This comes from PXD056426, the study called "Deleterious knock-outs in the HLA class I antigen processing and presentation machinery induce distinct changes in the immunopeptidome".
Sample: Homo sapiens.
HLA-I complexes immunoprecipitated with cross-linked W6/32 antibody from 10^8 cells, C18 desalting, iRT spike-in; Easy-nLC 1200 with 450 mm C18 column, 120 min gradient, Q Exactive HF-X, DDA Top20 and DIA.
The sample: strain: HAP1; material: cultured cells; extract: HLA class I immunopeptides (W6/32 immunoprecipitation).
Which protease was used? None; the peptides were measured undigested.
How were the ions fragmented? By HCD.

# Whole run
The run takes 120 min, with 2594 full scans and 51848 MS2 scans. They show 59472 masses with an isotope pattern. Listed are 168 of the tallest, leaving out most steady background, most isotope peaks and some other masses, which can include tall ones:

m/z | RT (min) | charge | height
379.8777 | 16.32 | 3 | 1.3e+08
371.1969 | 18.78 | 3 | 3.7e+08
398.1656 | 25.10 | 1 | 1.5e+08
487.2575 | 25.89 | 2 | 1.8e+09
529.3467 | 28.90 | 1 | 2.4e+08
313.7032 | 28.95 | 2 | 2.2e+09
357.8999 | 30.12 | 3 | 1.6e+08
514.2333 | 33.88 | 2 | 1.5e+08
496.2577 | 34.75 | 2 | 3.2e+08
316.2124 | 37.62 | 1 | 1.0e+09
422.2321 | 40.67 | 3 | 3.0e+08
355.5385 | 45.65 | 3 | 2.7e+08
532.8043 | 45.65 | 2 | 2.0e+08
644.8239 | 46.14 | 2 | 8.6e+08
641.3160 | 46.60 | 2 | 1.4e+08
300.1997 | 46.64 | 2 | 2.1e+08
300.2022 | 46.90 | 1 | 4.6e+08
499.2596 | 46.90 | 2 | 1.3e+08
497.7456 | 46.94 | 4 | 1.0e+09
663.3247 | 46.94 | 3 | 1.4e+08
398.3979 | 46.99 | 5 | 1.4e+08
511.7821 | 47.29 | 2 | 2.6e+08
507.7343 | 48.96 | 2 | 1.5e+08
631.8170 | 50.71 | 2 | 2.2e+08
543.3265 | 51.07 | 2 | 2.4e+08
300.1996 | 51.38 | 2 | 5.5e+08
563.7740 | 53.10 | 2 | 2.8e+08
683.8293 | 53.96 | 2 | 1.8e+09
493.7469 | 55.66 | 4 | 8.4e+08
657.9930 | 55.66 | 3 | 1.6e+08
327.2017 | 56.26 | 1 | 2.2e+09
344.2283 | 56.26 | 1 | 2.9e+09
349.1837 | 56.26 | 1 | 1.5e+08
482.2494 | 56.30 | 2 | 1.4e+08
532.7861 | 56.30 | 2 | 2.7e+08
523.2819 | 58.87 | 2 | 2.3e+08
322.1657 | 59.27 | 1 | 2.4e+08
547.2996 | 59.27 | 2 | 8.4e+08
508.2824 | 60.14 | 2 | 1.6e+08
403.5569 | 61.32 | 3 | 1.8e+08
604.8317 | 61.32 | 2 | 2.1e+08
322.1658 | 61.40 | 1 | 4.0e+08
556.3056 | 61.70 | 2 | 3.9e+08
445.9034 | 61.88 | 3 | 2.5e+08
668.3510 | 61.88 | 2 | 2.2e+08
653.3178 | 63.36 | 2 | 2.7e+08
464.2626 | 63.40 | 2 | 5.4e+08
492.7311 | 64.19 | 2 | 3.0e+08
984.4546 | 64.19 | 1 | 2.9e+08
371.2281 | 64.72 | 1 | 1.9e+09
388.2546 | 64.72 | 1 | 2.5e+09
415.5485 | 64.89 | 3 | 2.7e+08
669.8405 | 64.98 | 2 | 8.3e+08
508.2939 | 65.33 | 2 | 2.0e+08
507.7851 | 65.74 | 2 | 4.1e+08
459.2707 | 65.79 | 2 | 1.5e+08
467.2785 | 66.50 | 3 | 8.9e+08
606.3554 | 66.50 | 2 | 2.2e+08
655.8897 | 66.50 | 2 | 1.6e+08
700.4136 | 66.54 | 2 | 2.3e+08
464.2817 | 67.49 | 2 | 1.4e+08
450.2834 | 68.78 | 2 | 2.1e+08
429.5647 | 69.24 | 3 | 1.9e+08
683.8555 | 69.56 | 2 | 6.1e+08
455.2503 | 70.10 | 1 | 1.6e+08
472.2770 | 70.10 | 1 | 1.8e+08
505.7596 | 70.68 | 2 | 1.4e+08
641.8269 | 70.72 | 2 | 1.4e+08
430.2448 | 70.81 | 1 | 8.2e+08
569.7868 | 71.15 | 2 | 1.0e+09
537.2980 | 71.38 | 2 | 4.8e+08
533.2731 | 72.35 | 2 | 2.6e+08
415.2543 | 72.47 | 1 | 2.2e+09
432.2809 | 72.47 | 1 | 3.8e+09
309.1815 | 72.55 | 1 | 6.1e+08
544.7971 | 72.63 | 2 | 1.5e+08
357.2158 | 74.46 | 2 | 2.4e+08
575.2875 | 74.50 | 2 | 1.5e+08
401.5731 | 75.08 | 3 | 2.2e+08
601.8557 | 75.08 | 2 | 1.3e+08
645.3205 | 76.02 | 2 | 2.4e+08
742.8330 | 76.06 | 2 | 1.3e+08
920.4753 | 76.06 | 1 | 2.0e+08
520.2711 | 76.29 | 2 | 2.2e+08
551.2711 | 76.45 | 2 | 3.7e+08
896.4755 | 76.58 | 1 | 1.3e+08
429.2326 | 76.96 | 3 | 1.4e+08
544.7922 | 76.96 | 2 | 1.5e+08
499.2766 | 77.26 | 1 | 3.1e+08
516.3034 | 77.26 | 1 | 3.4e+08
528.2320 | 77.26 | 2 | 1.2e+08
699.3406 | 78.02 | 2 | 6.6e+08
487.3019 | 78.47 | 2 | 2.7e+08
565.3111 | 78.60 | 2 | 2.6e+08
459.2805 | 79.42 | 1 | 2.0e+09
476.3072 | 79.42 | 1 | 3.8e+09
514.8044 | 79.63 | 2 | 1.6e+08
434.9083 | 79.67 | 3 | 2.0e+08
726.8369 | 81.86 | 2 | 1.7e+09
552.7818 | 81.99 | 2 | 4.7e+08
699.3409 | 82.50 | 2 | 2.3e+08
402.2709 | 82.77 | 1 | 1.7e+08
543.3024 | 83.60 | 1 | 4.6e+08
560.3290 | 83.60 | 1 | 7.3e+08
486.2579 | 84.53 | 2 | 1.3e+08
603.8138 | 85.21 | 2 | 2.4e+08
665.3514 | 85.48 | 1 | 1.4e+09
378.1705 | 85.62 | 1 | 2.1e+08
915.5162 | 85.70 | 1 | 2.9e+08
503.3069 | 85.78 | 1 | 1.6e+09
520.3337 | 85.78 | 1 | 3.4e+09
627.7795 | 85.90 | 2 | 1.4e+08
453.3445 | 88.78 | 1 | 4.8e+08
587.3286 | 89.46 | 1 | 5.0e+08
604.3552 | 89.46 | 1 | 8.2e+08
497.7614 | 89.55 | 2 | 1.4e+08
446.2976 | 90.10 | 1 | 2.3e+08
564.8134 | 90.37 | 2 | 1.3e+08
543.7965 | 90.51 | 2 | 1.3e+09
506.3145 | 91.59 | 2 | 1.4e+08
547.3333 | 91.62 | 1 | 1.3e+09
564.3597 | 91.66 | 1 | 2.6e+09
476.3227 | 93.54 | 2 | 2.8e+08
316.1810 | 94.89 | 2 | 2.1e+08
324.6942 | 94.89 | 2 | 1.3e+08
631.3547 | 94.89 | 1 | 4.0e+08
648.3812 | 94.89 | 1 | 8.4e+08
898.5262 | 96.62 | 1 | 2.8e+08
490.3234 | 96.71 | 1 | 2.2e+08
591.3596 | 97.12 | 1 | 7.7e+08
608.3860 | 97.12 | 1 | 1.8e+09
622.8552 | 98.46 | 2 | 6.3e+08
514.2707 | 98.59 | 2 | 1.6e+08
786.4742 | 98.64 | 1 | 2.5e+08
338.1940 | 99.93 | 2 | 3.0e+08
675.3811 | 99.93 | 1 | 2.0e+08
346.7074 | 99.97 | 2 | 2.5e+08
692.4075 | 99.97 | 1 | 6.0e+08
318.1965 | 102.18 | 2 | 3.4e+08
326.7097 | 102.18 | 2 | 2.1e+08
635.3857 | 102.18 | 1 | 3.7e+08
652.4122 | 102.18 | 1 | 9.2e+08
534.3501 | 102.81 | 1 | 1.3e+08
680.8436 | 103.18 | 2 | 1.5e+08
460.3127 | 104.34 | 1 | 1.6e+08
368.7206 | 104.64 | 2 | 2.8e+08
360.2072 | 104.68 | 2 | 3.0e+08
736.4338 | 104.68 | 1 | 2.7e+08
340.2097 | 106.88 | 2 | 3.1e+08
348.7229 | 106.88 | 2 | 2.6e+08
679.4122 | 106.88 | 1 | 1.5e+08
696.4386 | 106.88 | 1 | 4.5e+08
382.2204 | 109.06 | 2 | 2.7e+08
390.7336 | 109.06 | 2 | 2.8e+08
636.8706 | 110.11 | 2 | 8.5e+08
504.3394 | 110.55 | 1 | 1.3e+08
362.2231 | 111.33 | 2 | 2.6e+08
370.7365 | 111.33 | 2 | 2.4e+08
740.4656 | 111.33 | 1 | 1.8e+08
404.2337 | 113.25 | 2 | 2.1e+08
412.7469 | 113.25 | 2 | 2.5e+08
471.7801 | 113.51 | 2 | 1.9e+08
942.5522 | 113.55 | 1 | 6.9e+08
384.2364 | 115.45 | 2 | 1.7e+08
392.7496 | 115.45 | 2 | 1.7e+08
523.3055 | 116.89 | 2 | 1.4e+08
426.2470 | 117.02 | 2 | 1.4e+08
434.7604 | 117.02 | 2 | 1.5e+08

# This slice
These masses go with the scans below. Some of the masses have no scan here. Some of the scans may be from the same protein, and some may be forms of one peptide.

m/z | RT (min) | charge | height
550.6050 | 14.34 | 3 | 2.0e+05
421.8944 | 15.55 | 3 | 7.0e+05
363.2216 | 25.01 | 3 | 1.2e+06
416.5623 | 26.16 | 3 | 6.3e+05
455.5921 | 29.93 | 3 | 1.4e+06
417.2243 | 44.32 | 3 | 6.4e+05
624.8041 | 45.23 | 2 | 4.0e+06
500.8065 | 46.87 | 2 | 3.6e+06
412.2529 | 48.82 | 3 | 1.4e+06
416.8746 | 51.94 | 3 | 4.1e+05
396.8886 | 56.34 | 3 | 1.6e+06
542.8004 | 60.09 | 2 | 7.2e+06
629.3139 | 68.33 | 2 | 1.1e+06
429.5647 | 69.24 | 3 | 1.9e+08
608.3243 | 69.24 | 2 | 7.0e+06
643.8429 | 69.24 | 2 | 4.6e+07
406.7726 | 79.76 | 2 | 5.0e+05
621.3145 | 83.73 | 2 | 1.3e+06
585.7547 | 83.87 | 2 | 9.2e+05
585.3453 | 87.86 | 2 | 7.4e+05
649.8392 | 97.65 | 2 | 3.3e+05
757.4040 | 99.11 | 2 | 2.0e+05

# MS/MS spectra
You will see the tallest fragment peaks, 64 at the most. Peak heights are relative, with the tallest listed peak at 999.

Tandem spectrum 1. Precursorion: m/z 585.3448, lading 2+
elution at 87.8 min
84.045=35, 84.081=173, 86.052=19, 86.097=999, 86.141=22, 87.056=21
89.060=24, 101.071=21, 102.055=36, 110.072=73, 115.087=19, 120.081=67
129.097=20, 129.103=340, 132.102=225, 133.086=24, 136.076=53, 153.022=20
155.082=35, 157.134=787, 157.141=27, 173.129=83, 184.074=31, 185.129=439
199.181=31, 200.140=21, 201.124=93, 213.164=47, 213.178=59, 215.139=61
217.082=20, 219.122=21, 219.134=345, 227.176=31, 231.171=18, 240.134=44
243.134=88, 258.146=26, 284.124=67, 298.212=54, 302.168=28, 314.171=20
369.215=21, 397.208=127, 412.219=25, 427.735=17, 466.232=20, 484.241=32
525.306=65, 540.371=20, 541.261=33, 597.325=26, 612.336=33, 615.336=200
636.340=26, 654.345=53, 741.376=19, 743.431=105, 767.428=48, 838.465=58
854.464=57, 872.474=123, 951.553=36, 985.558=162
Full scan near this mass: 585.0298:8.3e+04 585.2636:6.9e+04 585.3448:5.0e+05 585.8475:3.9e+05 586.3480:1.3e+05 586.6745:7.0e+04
Interpreted peaks:
132.102 → y1 +L
219.134 → y2 +S
615.336 → y6
743.431 → y7 +K
872.474 → y8 +E
985.558 → y9 +L
185.129 → b2 +AL
298.212 → b3 +L
838.465 → b8
951.553 → b9 +L
201.124 → y2-H2O
597.325 → y6-H2O
854.464 → y8-H2O
427.735 → y8-H2O 2+
157.134 → a2
155.082 → int PG
199.181 → int LL-CO
215.139 → int LE-CO
227.176 → int LL
240.134 → int EK-H2O
243.134 → int LE
258.146 → int EK
284.124 → int PGE
397.208 → int PGEL
412.219 → int EKPG
484.241 → int PGELS
84.045 → Imm-E-H2O
84.081 → Imm-K-NH3
86.097 → Imm-L/I
102.055 → Imm-E
Sequences that fit:
1. ALLEKPGELSL 99%

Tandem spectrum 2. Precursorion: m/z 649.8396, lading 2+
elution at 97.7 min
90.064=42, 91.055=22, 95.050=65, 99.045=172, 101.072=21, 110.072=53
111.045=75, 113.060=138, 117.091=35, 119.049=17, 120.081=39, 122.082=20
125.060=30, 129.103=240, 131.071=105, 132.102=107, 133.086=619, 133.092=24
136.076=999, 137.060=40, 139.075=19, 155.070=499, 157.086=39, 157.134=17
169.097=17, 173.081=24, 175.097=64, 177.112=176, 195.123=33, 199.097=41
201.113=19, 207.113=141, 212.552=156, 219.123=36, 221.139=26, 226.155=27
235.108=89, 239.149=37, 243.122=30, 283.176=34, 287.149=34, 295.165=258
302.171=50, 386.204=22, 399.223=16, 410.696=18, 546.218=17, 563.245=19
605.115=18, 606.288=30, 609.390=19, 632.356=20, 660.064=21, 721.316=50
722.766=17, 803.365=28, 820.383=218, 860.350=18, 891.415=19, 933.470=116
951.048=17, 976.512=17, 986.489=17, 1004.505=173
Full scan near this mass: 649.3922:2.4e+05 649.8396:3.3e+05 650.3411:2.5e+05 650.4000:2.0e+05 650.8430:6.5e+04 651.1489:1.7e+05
Interpreted peaks:
132.102 → y1 +L
295.165 → y2 +Y
386.204 → b3 +KEQ
606.288 → b5 +GY
721.316 → b6 +D
820.383 → b7 +V
410.696 → b7 2+
933.470 → b8 +I
1004.505 → b9 +A
803.365 → b7-NH3
986.489 → b9-H2O
976.512 → a9
399.223 → int DVIA
101.072 → Imm-Q
136.076 → Imm-Y
Sequences that fit:
1. KEQGYDVIAYL 99%

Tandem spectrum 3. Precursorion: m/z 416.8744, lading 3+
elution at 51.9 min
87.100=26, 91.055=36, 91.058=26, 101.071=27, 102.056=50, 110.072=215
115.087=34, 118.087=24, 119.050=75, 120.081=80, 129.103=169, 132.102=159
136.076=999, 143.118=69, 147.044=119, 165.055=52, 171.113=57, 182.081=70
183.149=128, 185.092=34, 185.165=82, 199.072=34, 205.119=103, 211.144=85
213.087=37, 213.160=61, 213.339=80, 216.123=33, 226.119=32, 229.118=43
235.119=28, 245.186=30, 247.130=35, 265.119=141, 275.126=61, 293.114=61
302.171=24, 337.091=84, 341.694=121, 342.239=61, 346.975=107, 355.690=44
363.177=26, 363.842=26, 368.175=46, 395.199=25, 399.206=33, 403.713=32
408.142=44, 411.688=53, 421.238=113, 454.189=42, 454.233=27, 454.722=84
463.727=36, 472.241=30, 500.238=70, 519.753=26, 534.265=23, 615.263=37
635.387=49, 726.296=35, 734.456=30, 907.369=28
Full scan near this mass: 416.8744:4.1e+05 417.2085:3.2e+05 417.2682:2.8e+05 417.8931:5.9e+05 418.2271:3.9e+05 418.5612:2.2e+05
Interpreted peaks:
132.102 → y1 +L
245.186 → y2 +L
342.239 → y3 +P
421.238 → y7 2+
293.114 → b2 +YE
408.142 → b3 +D
907.369 → b7
454.189 → b7 2+
534.265 → y9-H2O 2+
265.119 → a2
183.149 → int PL-CO
185.092 → int DP-CO
211.144 → int PL
213.087 → int DP
226.119 → int PQ
235.119 → int HP
247.130 → int HH-CO
275.126 → int HH
363.177 → int PQH
500.238 → int PQHH
101.071 → Imm-Q
102.056 → Imm-E
110.072 → Imm-H
136.076 → Imm-Y
Sequences that fit:
1. YEDPQHHPLL 99%

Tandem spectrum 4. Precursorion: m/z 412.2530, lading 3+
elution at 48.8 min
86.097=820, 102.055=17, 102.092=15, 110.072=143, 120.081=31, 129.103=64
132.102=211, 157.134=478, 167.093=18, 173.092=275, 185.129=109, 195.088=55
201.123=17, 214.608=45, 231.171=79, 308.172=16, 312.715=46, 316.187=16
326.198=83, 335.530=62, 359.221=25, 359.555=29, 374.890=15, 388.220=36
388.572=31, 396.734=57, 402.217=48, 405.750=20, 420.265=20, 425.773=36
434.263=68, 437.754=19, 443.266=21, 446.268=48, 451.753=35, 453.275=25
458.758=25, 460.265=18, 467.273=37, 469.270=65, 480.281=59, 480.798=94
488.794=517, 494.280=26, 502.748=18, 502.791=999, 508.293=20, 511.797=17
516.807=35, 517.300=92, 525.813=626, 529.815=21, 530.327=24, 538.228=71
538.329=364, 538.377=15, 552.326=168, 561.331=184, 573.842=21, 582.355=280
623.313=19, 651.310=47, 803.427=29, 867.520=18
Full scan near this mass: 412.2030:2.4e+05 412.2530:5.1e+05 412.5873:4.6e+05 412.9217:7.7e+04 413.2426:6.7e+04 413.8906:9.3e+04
Interpreted peaks:
132.102 → y1 +L
231.171 → y2 +V
425.773 → y7 2+
525.813 → y9 2+ +AE
582.355 → y10 2+ +L
388.572 → y10 3+
185.129 → b2 +AL
405.750 → b7 2+
867.520 → b8 +G
434.263 → b8 2+
502.791 → b9 2+ +H
552.326 → b10 2+ +V
516.807 → y9-H2O 2+
517.300 → y9-NH3 2+
573.842 → y10-NH3 2+
494.280 → b9-NH3 2+
157.134 → a2
167.093 → int GH-CO
195.088 → int GH
86.097 → Imm-L/I
102.055 → Imm-E
110.072 → Imm-H
Sequences that fit:
1. ALAERIRGHVL 99%

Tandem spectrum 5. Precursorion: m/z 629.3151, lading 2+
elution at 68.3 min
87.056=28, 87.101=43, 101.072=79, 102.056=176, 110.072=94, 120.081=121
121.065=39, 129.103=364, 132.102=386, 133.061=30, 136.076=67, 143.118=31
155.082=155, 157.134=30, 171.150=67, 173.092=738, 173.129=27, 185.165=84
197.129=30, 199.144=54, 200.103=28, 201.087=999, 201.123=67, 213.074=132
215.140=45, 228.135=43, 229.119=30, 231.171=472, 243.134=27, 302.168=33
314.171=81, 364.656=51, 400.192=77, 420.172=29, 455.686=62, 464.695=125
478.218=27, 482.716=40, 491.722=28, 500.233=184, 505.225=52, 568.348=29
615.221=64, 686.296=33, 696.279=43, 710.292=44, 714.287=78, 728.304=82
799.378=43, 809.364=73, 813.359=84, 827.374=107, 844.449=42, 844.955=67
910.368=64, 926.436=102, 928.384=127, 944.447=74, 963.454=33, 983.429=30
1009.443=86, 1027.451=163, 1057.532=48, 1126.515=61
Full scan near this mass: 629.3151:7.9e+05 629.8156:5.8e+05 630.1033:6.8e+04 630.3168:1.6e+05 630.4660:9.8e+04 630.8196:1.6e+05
Interpreted peaks:
132.102 → y1 +L
231.171 → y2 +V
568.348 → y5 +HTV
944.447 → y8 +NM(ox)D
1057.532 → y9 +L
201.087 → b2 +AE
314.171 → b3 +L
928.384 → b8
464.695 → b8 2+
1027.451 → b9 +V
1126.515 → b10 +V
926.436 → y8-H2O
910.368 → b8-H2O
455.686 → b8-H2O 2+
963.454 → b9-CH4SO
1009.443 → b9-H2O
505.225 → b9-H2O 2+
173.092 → a2
171.150 → int VV-CO
173.129 → int TV-CO
199.144 → int VV
201.123 → int TV
215.140 → int EL-CO
228.135 → int LN
243.134 → int EL
87.056 → Imm-N
102.056 → Imm-E
110.072 → Imm-H
Sequences that fit:
1. AELNM(ox)DHTVVL 99%

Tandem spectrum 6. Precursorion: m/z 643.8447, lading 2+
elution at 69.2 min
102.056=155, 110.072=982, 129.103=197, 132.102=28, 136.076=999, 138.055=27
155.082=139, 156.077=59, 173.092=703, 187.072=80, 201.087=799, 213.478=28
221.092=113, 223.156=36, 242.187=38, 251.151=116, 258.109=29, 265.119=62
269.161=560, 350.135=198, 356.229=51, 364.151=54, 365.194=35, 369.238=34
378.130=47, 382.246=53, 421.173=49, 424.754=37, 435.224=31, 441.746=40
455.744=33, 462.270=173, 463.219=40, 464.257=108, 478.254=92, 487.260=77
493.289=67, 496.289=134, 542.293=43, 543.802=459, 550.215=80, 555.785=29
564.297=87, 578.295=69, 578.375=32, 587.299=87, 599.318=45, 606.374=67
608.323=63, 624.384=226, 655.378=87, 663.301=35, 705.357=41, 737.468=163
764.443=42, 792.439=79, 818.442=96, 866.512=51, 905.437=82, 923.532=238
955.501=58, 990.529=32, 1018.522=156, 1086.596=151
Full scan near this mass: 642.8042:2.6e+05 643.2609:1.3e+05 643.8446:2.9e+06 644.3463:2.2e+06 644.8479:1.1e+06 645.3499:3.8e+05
Interpreted peaks:
132.102 → y1 +L
269.161 → y2 +H
382.246 → y3 +I
496.289 → y4 +N
624.384 → y5 +K
737.468 → y6 +I
369.238 → y6 2+
866.512 → y7 +E
923.532 → y8 +G
462.270 → y8 2+
1086.596 → y9 +Y
543.802 → y9 2+
608.323 → y10 2+ +E
201.087 → b2 +AE
364.151 → b3 +Y
421.173 → b4 +G
550.215 → b5 +E
663.301 → b6 +I
905.437 → b8 +KN
1018.522 → b9 +I
578.295 → b10 2+ +H
251.151 → y2-H2O
424.754 → y7-H2O 2+
599.318 → y10-H2O 2+
173.092 → a2
990.529 → a9
187.072 → int GE
221.092 → int YG
242.187 → int IK
350.135 → int EYG
356.229 → int IKN
365.194 → int NIH
463.219 → int YGEI
493.289 → int KNIH
102.056 → Imm-E
110.072 → Imm-H
136.076 → Imm-Y
Sequences that fit:
1. AEYGEIKNIHL 99%

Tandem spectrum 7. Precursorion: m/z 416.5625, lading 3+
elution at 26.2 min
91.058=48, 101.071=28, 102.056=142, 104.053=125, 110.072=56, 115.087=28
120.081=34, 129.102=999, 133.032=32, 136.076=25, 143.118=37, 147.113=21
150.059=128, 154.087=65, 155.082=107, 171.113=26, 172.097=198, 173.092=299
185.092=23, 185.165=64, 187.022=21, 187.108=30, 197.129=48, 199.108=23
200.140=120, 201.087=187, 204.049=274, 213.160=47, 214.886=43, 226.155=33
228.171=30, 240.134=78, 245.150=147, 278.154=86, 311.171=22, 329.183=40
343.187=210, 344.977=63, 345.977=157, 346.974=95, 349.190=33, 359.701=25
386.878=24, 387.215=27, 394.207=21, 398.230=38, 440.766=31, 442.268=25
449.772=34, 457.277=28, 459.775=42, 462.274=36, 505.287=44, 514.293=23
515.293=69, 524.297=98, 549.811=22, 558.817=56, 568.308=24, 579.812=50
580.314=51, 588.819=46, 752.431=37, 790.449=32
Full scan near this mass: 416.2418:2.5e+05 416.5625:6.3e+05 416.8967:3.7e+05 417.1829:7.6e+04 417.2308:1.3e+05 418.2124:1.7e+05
Interpreted peaks:
150.059 → y1 +M
278.154 → y2 +K
349.190 → y3 +A
462.274 → y4 +I
790.449 → y7 +AKE
459.775 → y8 2+ +K
524.297 → y9 2+ +E
588.819 → y10 2+ +E
201.087 → b2 +AE
329.183 → b6 2+
549.811 → b10 2+
387.215 → y7-NH3 2+
515.293 → y9-H2O 2+
579.812 → y10-H2O 2+
173.092 → a2
442.268 → int AKEI
457.277 → int EKAK
102.056 → Imm-E
104.053 → Imm-M
580.314 → y10-H2O 2+ 13C
Sequences that fit:
1. AEEKAKEIAKM 99%

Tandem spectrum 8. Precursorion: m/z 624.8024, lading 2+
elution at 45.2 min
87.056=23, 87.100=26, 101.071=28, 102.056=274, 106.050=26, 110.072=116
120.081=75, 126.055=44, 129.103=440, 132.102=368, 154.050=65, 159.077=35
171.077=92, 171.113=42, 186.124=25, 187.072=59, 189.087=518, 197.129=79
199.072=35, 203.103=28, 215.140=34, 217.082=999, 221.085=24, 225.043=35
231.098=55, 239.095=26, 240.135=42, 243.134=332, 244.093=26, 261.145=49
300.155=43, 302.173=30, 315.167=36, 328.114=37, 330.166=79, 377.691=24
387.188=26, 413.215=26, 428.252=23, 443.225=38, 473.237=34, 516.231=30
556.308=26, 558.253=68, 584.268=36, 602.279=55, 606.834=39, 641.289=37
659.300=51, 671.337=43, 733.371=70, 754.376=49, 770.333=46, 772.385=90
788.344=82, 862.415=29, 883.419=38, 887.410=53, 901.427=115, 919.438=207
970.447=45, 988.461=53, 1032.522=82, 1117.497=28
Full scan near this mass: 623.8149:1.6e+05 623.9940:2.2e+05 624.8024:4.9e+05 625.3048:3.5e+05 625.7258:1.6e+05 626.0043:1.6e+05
Interpreted peaks:
132.102 → y1 +L
261.145 → y2 +E
733.371 → y6
862.415 → y7 +E
919.438 → y8 +G
1032.522 → y9 +I
217.082 → b2 +SE
330.166 → b3 +I
387.188 → b4 +G
516.231 → b5 +E
772.385 → b7 +KQ
887.410 → b8 +D
988.461 → b9 +T
1117.497 → b10 +E
243.134 → y2-H2O
901.427 → y8-H2O
199.072 → b2-H2O
754.376 → b7-H2O
377.691 → b7-H2O 2+
970.447 → b9-H2O
189.087 → a2
302.173 → a3
159.077 → int GE-CO
171.113 → int IG
187.072 → int GE
203.103 → int TE-CO
231.098 → int TE
244.093 → int QD
300.155 → int EIG
315.167 → int GEK
428.252 → int IGEK
443.225 → int GEKQ
473.237 → int KQDT
101.071 → Imm-Q
102.056 → Imm-E
Sequences that fit:
1. SEIGEKQDTEL 99%

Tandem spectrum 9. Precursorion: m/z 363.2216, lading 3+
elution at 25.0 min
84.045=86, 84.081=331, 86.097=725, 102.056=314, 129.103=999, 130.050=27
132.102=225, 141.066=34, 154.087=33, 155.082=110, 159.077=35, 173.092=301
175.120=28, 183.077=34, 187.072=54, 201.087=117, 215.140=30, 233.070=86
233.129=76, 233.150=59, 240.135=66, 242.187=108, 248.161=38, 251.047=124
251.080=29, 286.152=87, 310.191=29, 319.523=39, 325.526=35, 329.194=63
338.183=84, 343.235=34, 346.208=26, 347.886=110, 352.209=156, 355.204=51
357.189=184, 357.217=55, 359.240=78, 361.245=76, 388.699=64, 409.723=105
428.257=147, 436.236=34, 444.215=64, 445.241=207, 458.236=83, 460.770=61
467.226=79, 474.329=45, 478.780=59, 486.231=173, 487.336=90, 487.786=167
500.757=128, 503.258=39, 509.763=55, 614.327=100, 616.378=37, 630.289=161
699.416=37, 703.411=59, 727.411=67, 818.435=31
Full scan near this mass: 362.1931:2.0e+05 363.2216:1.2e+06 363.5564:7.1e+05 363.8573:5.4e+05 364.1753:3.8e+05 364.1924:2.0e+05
Interpreted peaks:
132.102 → y1 +L
233.150 → y2 +T
361.245 → y3 +K
474.329 → y4 +I
286.152 → b2 +RE
357.189 → b3 +A
486.231 → b4 +E
614.327 → b5 +K
727.411 → b6 +I
428.257 → b7 2+ +K
478.780 → b8 2+ +T
215.140 → y2-H2O
343.235 → y3-H2O
355.204 → b6-H2O 2+
329.194 → a3
458.236 → a4
699.416 → a6
357.217 → prec-H2O 3+
84.045 → Imm-E-H2O
84.081 → Imm-K-NH3
86.097 → Imm-L/I
102.056 → Imm-E
Sequences that fit:
1. REAEKIKTL 99%
Likely co-fragmented peptide: AEADSEKARL (3+, m/z 363.86): b2 201.087, y3 359.240, y4 487.336, y5 616.378, y6 703.411, y7 818.435

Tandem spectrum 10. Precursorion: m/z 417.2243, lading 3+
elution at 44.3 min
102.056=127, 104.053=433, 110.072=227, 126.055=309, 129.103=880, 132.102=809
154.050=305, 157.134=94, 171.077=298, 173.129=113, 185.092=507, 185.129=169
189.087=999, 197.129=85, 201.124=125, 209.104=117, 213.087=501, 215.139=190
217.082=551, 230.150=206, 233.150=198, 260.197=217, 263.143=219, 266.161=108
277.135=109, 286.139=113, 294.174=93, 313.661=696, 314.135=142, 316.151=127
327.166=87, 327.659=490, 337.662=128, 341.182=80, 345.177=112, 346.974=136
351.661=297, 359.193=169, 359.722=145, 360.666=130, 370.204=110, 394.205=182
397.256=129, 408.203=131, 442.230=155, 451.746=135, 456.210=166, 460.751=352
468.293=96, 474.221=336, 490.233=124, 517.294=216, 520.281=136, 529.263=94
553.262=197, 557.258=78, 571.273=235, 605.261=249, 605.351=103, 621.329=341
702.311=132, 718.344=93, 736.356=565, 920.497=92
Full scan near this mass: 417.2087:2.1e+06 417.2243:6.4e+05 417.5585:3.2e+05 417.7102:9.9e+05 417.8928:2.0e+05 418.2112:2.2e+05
Interpreted peaks:
132.102 → y1 +L
260.197 → y2 +K
397.256 → y3 +H
468.293 → y4 +A
605.351 → y5 +H
359.722 → y6 2+ +L
920.497 → y8 +SD
460.751 → y8 2+
517.294 → y9 2+ +L
217.082 → b2 +SE
451.746 → y8-H2O 2+
189.087 → a2
316.151 → int LSD
102.056 → Imm-E
110.072 → Imm-H
Sequences that fit:
1. SELSDLHAHKL 99%

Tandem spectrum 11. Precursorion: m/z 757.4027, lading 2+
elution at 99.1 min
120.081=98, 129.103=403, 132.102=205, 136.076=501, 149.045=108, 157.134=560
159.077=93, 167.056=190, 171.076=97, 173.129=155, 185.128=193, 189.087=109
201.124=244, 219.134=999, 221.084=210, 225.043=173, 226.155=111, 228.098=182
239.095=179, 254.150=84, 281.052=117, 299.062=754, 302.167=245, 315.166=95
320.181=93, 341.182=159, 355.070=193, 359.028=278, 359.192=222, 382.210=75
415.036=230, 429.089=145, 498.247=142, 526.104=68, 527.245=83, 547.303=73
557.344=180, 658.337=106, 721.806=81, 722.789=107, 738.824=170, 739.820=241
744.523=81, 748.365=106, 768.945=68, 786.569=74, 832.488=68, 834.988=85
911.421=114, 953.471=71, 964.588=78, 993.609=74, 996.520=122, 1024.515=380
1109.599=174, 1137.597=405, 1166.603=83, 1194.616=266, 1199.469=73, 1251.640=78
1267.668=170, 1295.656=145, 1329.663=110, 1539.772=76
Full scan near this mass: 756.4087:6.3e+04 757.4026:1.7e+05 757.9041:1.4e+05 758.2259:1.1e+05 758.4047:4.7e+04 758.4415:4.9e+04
Interpreted peaks:
132.102 → y1 +L
219.134 → y2 +S
320.181 → y3 +T
1166.603 → y10
1329.663 → y11 +Y
185.128 → b2 +AL
748.365 → b6
911.421 → b7 +Y
1024.515 → b8 +L
1137.597 → b9 +L
1194.616 → b10 +G
1295.656 → b11 +T
201.124 → y2-H2O
302.167 → y3-H2O
359.192 → y4-H2O
157.134 → a2
996.520 → a8
1109.599 → a9
1267.668 → a11
159.077 → int GT
171.076 → int TS-H2O
189.087 → int TS
136.076 → Imm-Y
Sequences that fit:
1. ALYEDRYLLGTSL 99%

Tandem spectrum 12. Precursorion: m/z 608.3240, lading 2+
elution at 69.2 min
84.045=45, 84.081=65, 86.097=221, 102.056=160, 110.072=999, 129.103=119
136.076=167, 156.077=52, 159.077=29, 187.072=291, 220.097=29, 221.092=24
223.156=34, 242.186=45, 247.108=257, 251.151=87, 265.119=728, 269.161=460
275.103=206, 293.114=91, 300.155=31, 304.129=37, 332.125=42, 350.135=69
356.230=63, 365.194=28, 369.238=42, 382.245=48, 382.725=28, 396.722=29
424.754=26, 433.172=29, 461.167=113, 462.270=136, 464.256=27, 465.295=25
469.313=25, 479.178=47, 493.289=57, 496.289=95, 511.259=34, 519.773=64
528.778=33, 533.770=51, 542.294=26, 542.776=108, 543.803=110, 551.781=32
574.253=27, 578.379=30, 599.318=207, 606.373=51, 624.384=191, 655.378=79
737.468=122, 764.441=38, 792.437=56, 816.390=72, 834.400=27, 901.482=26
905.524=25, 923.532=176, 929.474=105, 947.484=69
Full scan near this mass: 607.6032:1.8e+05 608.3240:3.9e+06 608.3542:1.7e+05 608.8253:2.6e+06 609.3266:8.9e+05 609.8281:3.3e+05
Against scan 6, the neutral mass is about 71.04 Da lighter. Recurring here: that scan's y3, y4, y5, y6, y6 2+, y8, y8 2+ and y9 2+. Moved by the same mass: that scan's b3 to 293.114 (b2 here), b4 to 350.135 (b3 here), b5 to 479.178 (b4 here), b8 to 834.400 (b7 here), b9 to 947.484 (b8 here).
Interpreted peaks:
269.161 → y2 +HL
382.245 → y3 +I
496.289 → y4 +N
624.384 → y5 +K
737.468 → y6 +I
369.238 → y6 2+
923.532 → y8 +GE
462.270 → y8 2+
543.803 → y9 2+ +Y
293.114 → b2 +EY
350.135 → b3 +G
479.178 → b4 +E
834.400 → b7 +IKN
947.484 → b8 +I
542.776 → b9 2+ +H
251.151 → y2-H2O
424.754 → y7-H2O 2+
905.524 → y8-H2O
275.103 → b2-H2O
332.125 → b3-H2O
461.167 → b4-H2O
574.253 → b5-H2O
816.390 → b7-H2O
929.474 → b8-H2O
533.770 → b9-H2O 2+
102.056 → a1
265.119 → a2
599.318 → prec-H2O 2+
159.077 → int GE-CO
187.072 → int GE
221.092 → int YG
242.186 → int IK
300.155 → int GEI
356.230 → int IKN
365.194 → int NIH
469.313 → int IKNI
493.289 → int KNIH
84.045 → Imm-E-H2O
84.081 → Imm-K-NH3
86.097 → Imm-L/I
110.072 → Imm-H
136.076 → Imm-Y
Sequences that fit:
1. EYGEIKNIHL 99%

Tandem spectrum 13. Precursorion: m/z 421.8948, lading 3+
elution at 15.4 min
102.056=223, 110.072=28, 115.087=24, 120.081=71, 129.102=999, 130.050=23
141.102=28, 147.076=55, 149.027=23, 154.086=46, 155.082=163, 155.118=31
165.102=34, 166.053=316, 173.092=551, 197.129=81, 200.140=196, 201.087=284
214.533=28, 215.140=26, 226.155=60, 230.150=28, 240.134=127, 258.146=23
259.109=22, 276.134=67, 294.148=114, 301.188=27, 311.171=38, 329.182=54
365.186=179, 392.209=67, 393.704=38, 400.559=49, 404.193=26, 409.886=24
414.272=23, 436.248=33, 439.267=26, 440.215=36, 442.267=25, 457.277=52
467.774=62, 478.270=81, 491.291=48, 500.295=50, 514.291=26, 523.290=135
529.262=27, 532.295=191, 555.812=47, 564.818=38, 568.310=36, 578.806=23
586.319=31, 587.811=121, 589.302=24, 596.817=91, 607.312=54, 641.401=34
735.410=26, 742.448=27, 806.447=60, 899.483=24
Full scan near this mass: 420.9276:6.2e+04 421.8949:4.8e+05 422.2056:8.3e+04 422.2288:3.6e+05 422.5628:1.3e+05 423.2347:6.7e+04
Relative to scan 7, the neutral mass is about 16.00 Da heavier. Shared peaks include scan 7's b2 and b6 2+. Shifted by that mass: that scan's y1 to 166.053, y2 to 294.148, y3 to 365.186, y4 to 478.270, y7 to 806.447.
Interpreted peaks:
166.053 → y1 +M(ox)
294.148 → y2 +K
365.186 → y3 +A
478.270 → y4 +I
607.312 → y5 +E
735.410 → y6 +K
806.447 → y7 +A
467.774 → y8 2+ +K
532.295 → y9 2+ +E
596.817 → y10 2+ +E
201.087 → b2 +AE
529.262 → b5 +EKA
329.182 → b6 2+ +K
393.704 → b7 2+ +E
899.483 → b8 +I
230.150 → y2-CH4SO
301.188 → y3-CH4SO
414.272 → y4-CH4SO
589.302 → y5-H2O
742.448 → y7-CH4SO
500.295 → y9-CH4SO 2+
523.290 → y9-H2O 2+
564.818 → y10-CH4SO 2+
587.811 → y10-H2O 2+
440.215 → b4-H2O
173.092 → a2
400.559 → prec-CH4SO 3+
200.140 → int KA
240.134 → int EK-H2O
258.146 → int EK
442.267 → int AKEI
457.277 → int EKAK
102.056 → Imm-E
Sequences that fit:
1. AEEKAKEIAKM(ox) 99%

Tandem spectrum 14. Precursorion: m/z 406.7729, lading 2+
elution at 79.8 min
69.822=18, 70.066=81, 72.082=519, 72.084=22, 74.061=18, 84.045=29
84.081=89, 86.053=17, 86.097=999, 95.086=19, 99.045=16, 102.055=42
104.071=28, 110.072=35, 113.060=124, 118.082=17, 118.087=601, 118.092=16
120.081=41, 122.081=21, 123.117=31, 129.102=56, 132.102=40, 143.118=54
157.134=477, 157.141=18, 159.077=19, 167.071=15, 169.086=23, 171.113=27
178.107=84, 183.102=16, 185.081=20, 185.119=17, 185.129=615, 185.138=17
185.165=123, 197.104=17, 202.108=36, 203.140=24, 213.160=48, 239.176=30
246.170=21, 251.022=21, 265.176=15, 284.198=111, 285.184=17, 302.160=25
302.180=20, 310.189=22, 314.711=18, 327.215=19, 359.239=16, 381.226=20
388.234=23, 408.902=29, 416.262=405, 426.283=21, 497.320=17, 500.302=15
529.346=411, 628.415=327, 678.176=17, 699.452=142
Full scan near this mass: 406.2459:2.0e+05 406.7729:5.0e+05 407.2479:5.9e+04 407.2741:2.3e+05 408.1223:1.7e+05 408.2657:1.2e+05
Interpreted peaks:
132.102 → y1 +L
203.140 → y2 +A
359.239 → y3 +R
416.262 → y4 +G
529.346 → y5 +L
265.176 → y5 2+
628.415 → y6 +V
314.711 → y6 2+
699.452 → y7 +A
185.129 → b2 +LA
284.198 → b3 +V
157.134 → a2
143.118 → int AV-CO
171.113 → int AV
185.165 → int VL-CO
213.160 → int VL
327.215 → int LGR
426.283 → int VLGR
72.082 → Imm-V
86.097 → Imm-L/I
Sequences that fit:
1. LAVLGRAL 98%

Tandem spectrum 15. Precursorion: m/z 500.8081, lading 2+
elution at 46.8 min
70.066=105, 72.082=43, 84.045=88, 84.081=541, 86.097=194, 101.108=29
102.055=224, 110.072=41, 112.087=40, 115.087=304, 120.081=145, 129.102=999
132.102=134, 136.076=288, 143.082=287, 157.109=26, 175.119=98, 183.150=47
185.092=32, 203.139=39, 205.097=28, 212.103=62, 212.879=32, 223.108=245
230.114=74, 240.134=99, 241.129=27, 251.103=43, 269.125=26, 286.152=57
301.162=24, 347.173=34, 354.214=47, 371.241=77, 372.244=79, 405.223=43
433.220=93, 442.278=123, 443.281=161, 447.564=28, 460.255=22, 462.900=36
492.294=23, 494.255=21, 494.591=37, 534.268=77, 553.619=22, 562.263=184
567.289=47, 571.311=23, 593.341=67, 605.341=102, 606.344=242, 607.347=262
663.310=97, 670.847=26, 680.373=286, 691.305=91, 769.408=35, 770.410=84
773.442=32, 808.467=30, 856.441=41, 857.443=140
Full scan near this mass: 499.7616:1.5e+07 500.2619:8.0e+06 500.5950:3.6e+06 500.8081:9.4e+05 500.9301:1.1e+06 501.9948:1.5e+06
Interpreted peaks:
132.102 → y1 +L
203.139 → y2 +A
773.442 → y7
101.108 → a1
492.294 → prec-NH3 2+
72.082 → Imm-V
84.045 → Imm-E-H2O
84.081 → Imm-K-NH3
86.097 → Imm-L/I
102.055 → Imm-E
Sequences that fit:
1. KVAEKLEAL 55%

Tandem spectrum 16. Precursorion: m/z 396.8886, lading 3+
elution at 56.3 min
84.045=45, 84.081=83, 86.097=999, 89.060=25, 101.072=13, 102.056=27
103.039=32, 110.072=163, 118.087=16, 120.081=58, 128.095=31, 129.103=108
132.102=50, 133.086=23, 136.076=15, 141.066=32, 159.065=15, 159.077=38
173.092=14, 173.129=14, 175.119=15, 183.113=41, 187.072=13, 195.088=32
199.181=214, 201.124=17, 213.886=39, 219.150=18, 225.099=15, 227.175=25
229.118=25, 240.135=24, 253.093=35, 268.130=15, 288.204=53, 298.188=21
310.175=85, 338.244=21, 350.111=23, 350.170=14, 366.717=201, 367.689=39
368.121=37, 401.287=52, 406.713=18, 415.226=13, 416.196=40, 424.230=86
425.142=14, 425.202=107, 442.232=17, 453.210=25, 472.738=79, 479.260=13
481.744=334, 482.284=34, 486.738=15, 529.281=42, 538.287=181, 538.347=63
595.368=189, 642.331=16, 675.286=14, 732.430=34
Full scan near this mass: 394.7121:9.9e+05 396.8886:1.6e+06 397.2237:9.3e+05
Interpreted peaks:
132.102 → y1 +I
288.204 → y2 +R
401.287 → y3 +I
538.347 → y4 +H
595.368 → y5 +G
298.188 → y5 2+
732.430 → y6 +H
366.717 → y6 2+
424.230 → y7 2+ +D
481.744 → y8 2+ +D
538.287 → y9 2+ +L
227.175 → b2 +LL
529.281 → b9 2+
415.226 → y7-H2O 2+
472.738 → y8-H2O 2+
199.181 → a2
195.088 → int HG
201.124 → int LD-CO
225.099 → int DH-CO
229.118 → int LD
253.093 → int DH
368.121 → int DDH
425.142 → int DDHG
86.097 → Imm-L/I
110.072 → Imm-H
Sequences that fit:
1. LLDDHGHIRI 99%

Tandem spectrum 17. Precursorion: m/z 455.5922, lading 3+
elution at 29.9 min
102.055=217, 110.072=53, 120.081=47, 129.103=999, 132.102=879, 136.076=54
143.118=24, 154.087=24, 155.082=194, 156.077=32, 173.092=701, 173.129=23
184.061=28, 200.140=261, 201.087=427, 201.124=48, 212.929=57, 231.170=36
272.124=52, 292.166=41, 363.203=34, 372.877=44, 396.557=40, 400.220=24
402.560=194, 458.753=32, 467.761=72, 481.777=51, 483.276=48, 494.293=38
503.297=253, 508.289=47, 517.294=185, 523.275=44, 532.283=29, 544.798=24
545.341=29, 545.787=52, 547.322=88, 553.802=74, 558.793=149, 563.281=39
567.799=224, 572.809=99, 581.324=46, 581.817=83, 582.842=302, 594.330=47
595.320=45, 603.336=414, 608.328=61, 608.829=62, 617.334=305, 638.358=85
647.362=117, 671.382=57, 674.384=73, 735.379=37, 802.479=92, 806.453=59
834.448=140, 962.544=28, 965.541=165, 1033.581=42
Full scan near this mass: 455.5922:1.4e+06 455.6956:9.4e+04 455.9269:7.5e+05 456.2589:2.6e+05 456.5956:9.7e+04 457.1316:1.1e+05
Interpreted peaks:
132.102 → y1 +L
231.170 → y2 +V
545.341 → y5 +RGT
674.384 → y6 +E
802.479 → y7 +K
965.541 → y8 +Y
483.276 → y8 2+
547.322 → y9 2+ +K
582.842 → y10 2+ +A
647.362 → y11 2+ +E
201.087 → b2 +AE
272.124 → b3 +A
400.220 → b4 +K
563.281 → b5 +Y
567.799 → b10 2+
617.334 → b11 2+ +V
638.358 → y11-H2O 2+
558.793 → b10-H2O 2+
608.328 → b11-H2O 2+
173.092 → a2
173.129 → int TV-CO
200.140 → int AK
201.124 → int TV
292.166 → int KY
363.203 → int AKY
102.055 → Imm-E
136.076 → Imm-Y
608.829 → b11-H2O 2+ 13C
Sequences that fit:
1. AEAKYKERGTVL 99%

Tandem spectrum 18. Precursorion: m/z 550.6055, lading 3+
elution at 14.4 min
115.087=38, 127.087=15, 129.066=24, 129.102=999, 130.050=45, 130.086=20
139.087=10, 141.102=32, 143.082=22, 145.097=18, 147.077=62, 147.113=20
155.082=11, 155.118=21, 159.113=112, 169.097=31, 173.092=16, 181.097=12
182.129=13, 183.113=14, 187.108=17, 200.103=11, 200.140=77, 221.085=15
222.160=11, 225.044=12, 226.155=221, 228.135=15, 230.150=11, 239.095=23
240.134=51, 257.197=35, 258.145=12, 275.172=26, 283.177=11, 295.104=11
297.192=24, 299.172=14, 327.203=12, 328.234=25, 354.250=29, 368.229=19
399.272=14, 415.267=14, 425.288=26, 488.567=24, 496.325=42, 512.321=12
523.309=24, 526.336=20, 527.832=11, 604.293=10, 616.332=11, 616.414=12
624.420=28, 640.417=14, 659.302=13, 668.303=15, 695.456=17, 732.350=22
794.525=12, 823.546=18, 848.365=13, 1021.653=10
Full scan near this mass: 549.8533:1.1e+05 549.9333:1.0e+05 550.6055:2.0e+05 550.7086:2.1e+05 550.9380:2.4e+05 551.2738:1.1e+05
Interpreted peaks:
147.077 → y1 +Q
275.172 → y2 +K
604.293 → y5 +AEE
848.365 → y7 +ED
668.303 → y11 2+
732.350 → y12 2+ +K
488.567 → y12 3+
187.108 → b2 +SV
129.066 → y1-H2O
130.050 → y1-NH3
258.145 → y2-NH3
169.097 → b2-H2O
297.192 → b3-H2O
159.113 → a2
Sequences that fit:
1. SVKEETKEDAEEKQ 90%

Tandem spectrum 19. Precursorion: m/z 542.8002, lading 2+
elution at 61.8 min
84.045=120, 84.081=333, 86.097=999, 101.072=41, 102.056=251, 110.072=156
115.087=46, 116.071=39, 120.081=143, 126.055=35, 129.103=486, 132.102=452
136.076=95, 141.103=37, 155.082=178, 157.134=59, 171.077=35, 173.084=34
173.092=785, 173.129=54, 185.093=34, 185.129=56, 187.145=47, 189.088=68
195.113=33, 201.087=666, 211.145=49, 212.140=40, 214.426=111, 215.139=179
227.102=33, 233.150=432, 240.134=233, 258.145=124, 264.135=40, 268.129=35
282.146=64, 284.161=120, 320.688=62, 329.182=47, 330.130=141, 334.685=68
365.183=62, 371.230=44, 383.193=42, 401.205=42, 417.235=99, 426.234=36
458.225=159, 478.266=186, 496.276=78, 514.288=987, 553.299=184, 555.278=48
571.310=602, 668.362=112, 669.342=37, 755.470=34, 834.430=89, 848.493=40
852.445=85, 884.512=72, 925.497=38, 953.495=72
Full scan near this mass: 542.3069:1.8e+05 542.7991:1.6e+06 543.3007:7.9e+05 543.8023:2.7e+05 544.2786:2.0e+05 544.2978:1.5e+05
Interpreted peaks:
132.102 → y1 +L
233.150 → y2 +T
417.235 → y4 +PS
514.288 → y5 +P
755.470 → y7 +KI
884.512 → y8 +E
201.087 → b2 +AE
330.130 → b3 +E
458.225 → b4 +K
571.310 → b5 +I
668.362 → b6 +P
334.685 → b6 2+
852.445 → b8 +PS
953.495 → b9 +T
215.139 → y2-H2O
496.276 → y5-H2O
553.299 → b5-H2O
834.430 → b8-H2O
173.092 → a2
925.497 → a9
171.077 → int ST-H2O
185.093 → int PS
189.088 → int ST
195.113 → int PP
211.145 → int IP
240.134 → int EK-H2O
258.145 → int EK
264.135 → int PPS-H2O
282.146 → int PPS
371.230 → int EKI
383.193 → int PPST
84.045 → Imm-E-H2O
84.081 → Imm-K-NH3
86.097 → Imm-L/I
102.056 → Imm-E
Sequences that fit:
1. AEEKIPPSTL 99%

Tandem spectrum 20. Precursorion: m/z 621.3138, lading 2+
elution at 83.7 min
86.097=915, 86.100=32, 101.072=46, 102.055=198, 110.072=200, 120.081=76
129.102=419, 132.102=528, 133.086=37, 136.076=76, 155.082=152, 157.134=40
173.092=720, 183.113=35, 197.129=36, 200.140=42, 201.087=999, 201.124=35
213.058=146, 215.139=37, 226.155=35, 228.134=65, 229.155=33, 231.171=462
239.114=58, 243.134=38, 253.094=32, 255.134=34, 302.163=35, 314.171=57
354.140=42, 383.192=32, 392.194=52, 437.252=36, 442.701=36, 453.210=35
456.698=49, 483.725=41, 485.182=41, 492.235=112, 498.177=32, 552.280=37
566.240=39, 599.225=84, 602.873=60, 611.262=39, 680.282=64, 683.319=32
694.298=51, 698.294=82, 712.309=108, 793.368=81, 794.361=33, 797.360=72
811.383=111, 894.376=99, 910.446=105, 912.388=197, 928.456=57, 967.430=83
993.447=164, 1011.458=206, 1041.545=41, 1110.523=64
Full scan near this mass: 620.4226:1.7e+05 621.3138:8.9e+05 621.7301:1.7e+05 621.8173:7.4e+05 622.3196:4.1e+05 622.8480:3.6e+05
Against scan 5, this peptide measures about 16.00 Da lighter. Recurring here: that scan's b2, b3, y1 and y2. Shifted by that mass, divided by the ion's charge: that scan's b8 to 912.388, b8 2+ to 456.698, b9 to 1011.458, b10 to 1110.523, y8 to 928.456.
Interpreted peaks:
132.102 → y1 +L
231.171 → y2 +V
928.456 → y8
1041.545 → y9 +L
201.087 → b2 +AE
314.171 → b3 +L
912.388 → b8
456.698 → b8 2+
1011.458 → b9 +V
1110.523 → b10 +V
910.446 → y8-H2O
894.376 → b8-H2O
993.447 → b9-H2O
173.092 → a2
183.113 → int TV-H2O
200.140 → int LN-CO
201.124 → int TV
215.139 → int EL-CO
228.134 → int LN
239.114 → int HT
243.134 → int EL
253.094 → int DH
354.140 → int DHT
437.252 → int HTVV
453.210 → int DHTV
485.182 → int MDHT
498.177 → int NMDH
86.097 → Imm-L/I
102.055 → Imm-E
110.072 → Imm-H
Sequences that fit:
1. AELNMDHTVVL 95%

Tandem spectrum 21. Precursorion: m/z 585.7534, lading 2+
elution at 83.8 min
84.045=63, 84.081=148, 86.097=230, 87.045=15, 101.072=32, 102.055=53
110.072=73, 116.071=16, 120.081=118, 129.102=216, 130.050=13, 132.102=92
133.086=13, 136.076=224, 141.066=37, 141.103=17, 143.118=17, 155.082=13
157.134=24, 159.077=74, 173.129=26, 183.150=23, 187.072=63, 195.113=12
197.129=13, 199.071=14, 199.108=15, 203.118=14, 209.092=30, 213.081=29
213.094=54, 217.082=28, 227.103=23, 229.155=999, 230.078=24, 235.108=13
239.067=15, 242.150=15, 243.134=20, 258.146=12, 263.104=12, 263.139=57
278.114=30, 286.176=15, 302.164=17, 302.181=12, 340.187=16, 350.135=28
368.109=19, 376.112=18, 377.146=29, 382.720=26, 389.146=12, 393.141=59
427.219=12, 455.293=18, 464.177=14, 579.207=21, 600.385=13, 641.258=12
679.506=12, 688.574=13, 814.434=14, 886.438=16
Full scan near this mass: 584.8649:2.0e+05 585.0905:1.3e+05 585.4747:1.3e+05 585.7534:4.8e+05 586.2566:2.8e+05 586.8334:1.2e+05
Interpreted peaks:
132.102 → y1 +L
229.155 → y2 +P
187.072 → b2 +GE
350.135 → b3 +Y
464.177 → b4 +N
579.207 → b5 +D
340.187 → y3-H2O
427.219 → y4-H2O
159.077 → a2
199.071 → int SE-H2O
199.108 → int EP-CO
209.092 → int EP-H2O
217.082 → int SE
227.103 → int EP
230.078 → int ND
235.108 → int FS
263.104 → int DF
278.114 → int YN
377.146 → int NDF
393.141 → int YND
84.045 → Imm-E-H2O
86.097 → Imm-L/I
102.055 → Imm-E
120.081 → Imm-F
136.076 → Imm-Y
Sequences that fit:
1. GEYNDFSEPL 99%

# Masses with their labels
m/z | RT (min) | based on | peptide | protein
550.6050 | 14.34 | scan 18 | SVKEETKEDAEEKQ | RANBP1
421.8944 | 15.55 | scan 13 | AEEKAKEIAKM(ox) | MRFAP1 (or a close relative)
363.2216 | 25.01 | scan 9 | REAEKIKTL | SRBD1
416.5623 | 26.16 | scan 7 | AEEKAKEIAKM | MRFAP1 (or a close relative)
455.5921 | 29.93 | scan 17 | AEAKYKERGTVL | SNF8
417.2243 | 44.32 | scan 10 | SELSDLHAHKL | HBA of Bos taurus (or a close relative), a contaminant
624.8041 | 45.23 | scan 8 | SEIGEKQDTEL | CEP170
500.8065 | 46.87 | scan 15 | KVAEKLEAL (uncertain) | RANBP1, if the peptide is right
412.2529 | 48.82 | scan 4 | ALAERIRGHVL | PUM1
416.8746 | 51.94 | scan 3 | YEDPQHHPLL | DCAF7
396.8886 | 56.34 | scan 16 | LLDDHGHIRI | GRK6
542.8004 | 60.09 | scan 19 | AEEKIPPSTL | SREBF2
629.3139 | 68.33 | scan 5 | AELNM(ox)DHTVVL | SNF8
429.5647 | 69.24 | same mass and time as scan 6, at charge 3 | AEYGEIKNIHL | RBM8A
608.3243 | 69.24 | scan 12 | EYGEIKNIHL | RBM8A
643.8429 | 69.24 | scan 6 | AEYGEIKNIHL | RBM8A
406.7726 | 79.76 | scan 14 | LAVLGRAL | SREBF2
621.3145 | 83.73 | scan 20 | AELNMDHTVVL | SNF8
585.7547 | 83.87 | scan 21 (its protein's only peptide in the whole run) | GEYNDFSEPL | ZCCHC12 (rests on one peptide)
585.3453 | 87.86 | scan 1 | ALLEKPGELSL | SRBD1
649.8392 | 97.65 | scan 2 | KEQGYDVIAYL | ASS1
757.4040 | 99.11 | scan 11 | ALYEDRYLLGTSL | ASS1

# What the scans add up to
- Scans 1 and 9: 2 peptides of S1 RNA-binding domain-containing protein 1 (SRBD1, Q8N5C6). These scans cover residues 338-348 and 576-584 of its 995 residues.
- Scans 2 and 11: 2 peptides of Argininosuccinate synthase (ASS1, P00966). These scans cover residues 25-35 and 81-93 of its 412 residues.
- Scans 5, 17 and 20: 2 peptides of Vacuolar-sorting protein SNF8 (SNF8, Q96H20). These scans cover residues 17-28 and 174-184 of its 258 residues.
- Scans 6 and 12: 2 peptides of RNA-binding protein 8A (RBM8A, Q9Y5S9). These scans cover residues 94-104 of its 174 residues.
- Scans 14 and 19: 2 peptides of Sterol regulatory element-binding protein 2 (SREBF2, Q12772). These scans cover residues 601-608 and 704-713 of its 1141 residues.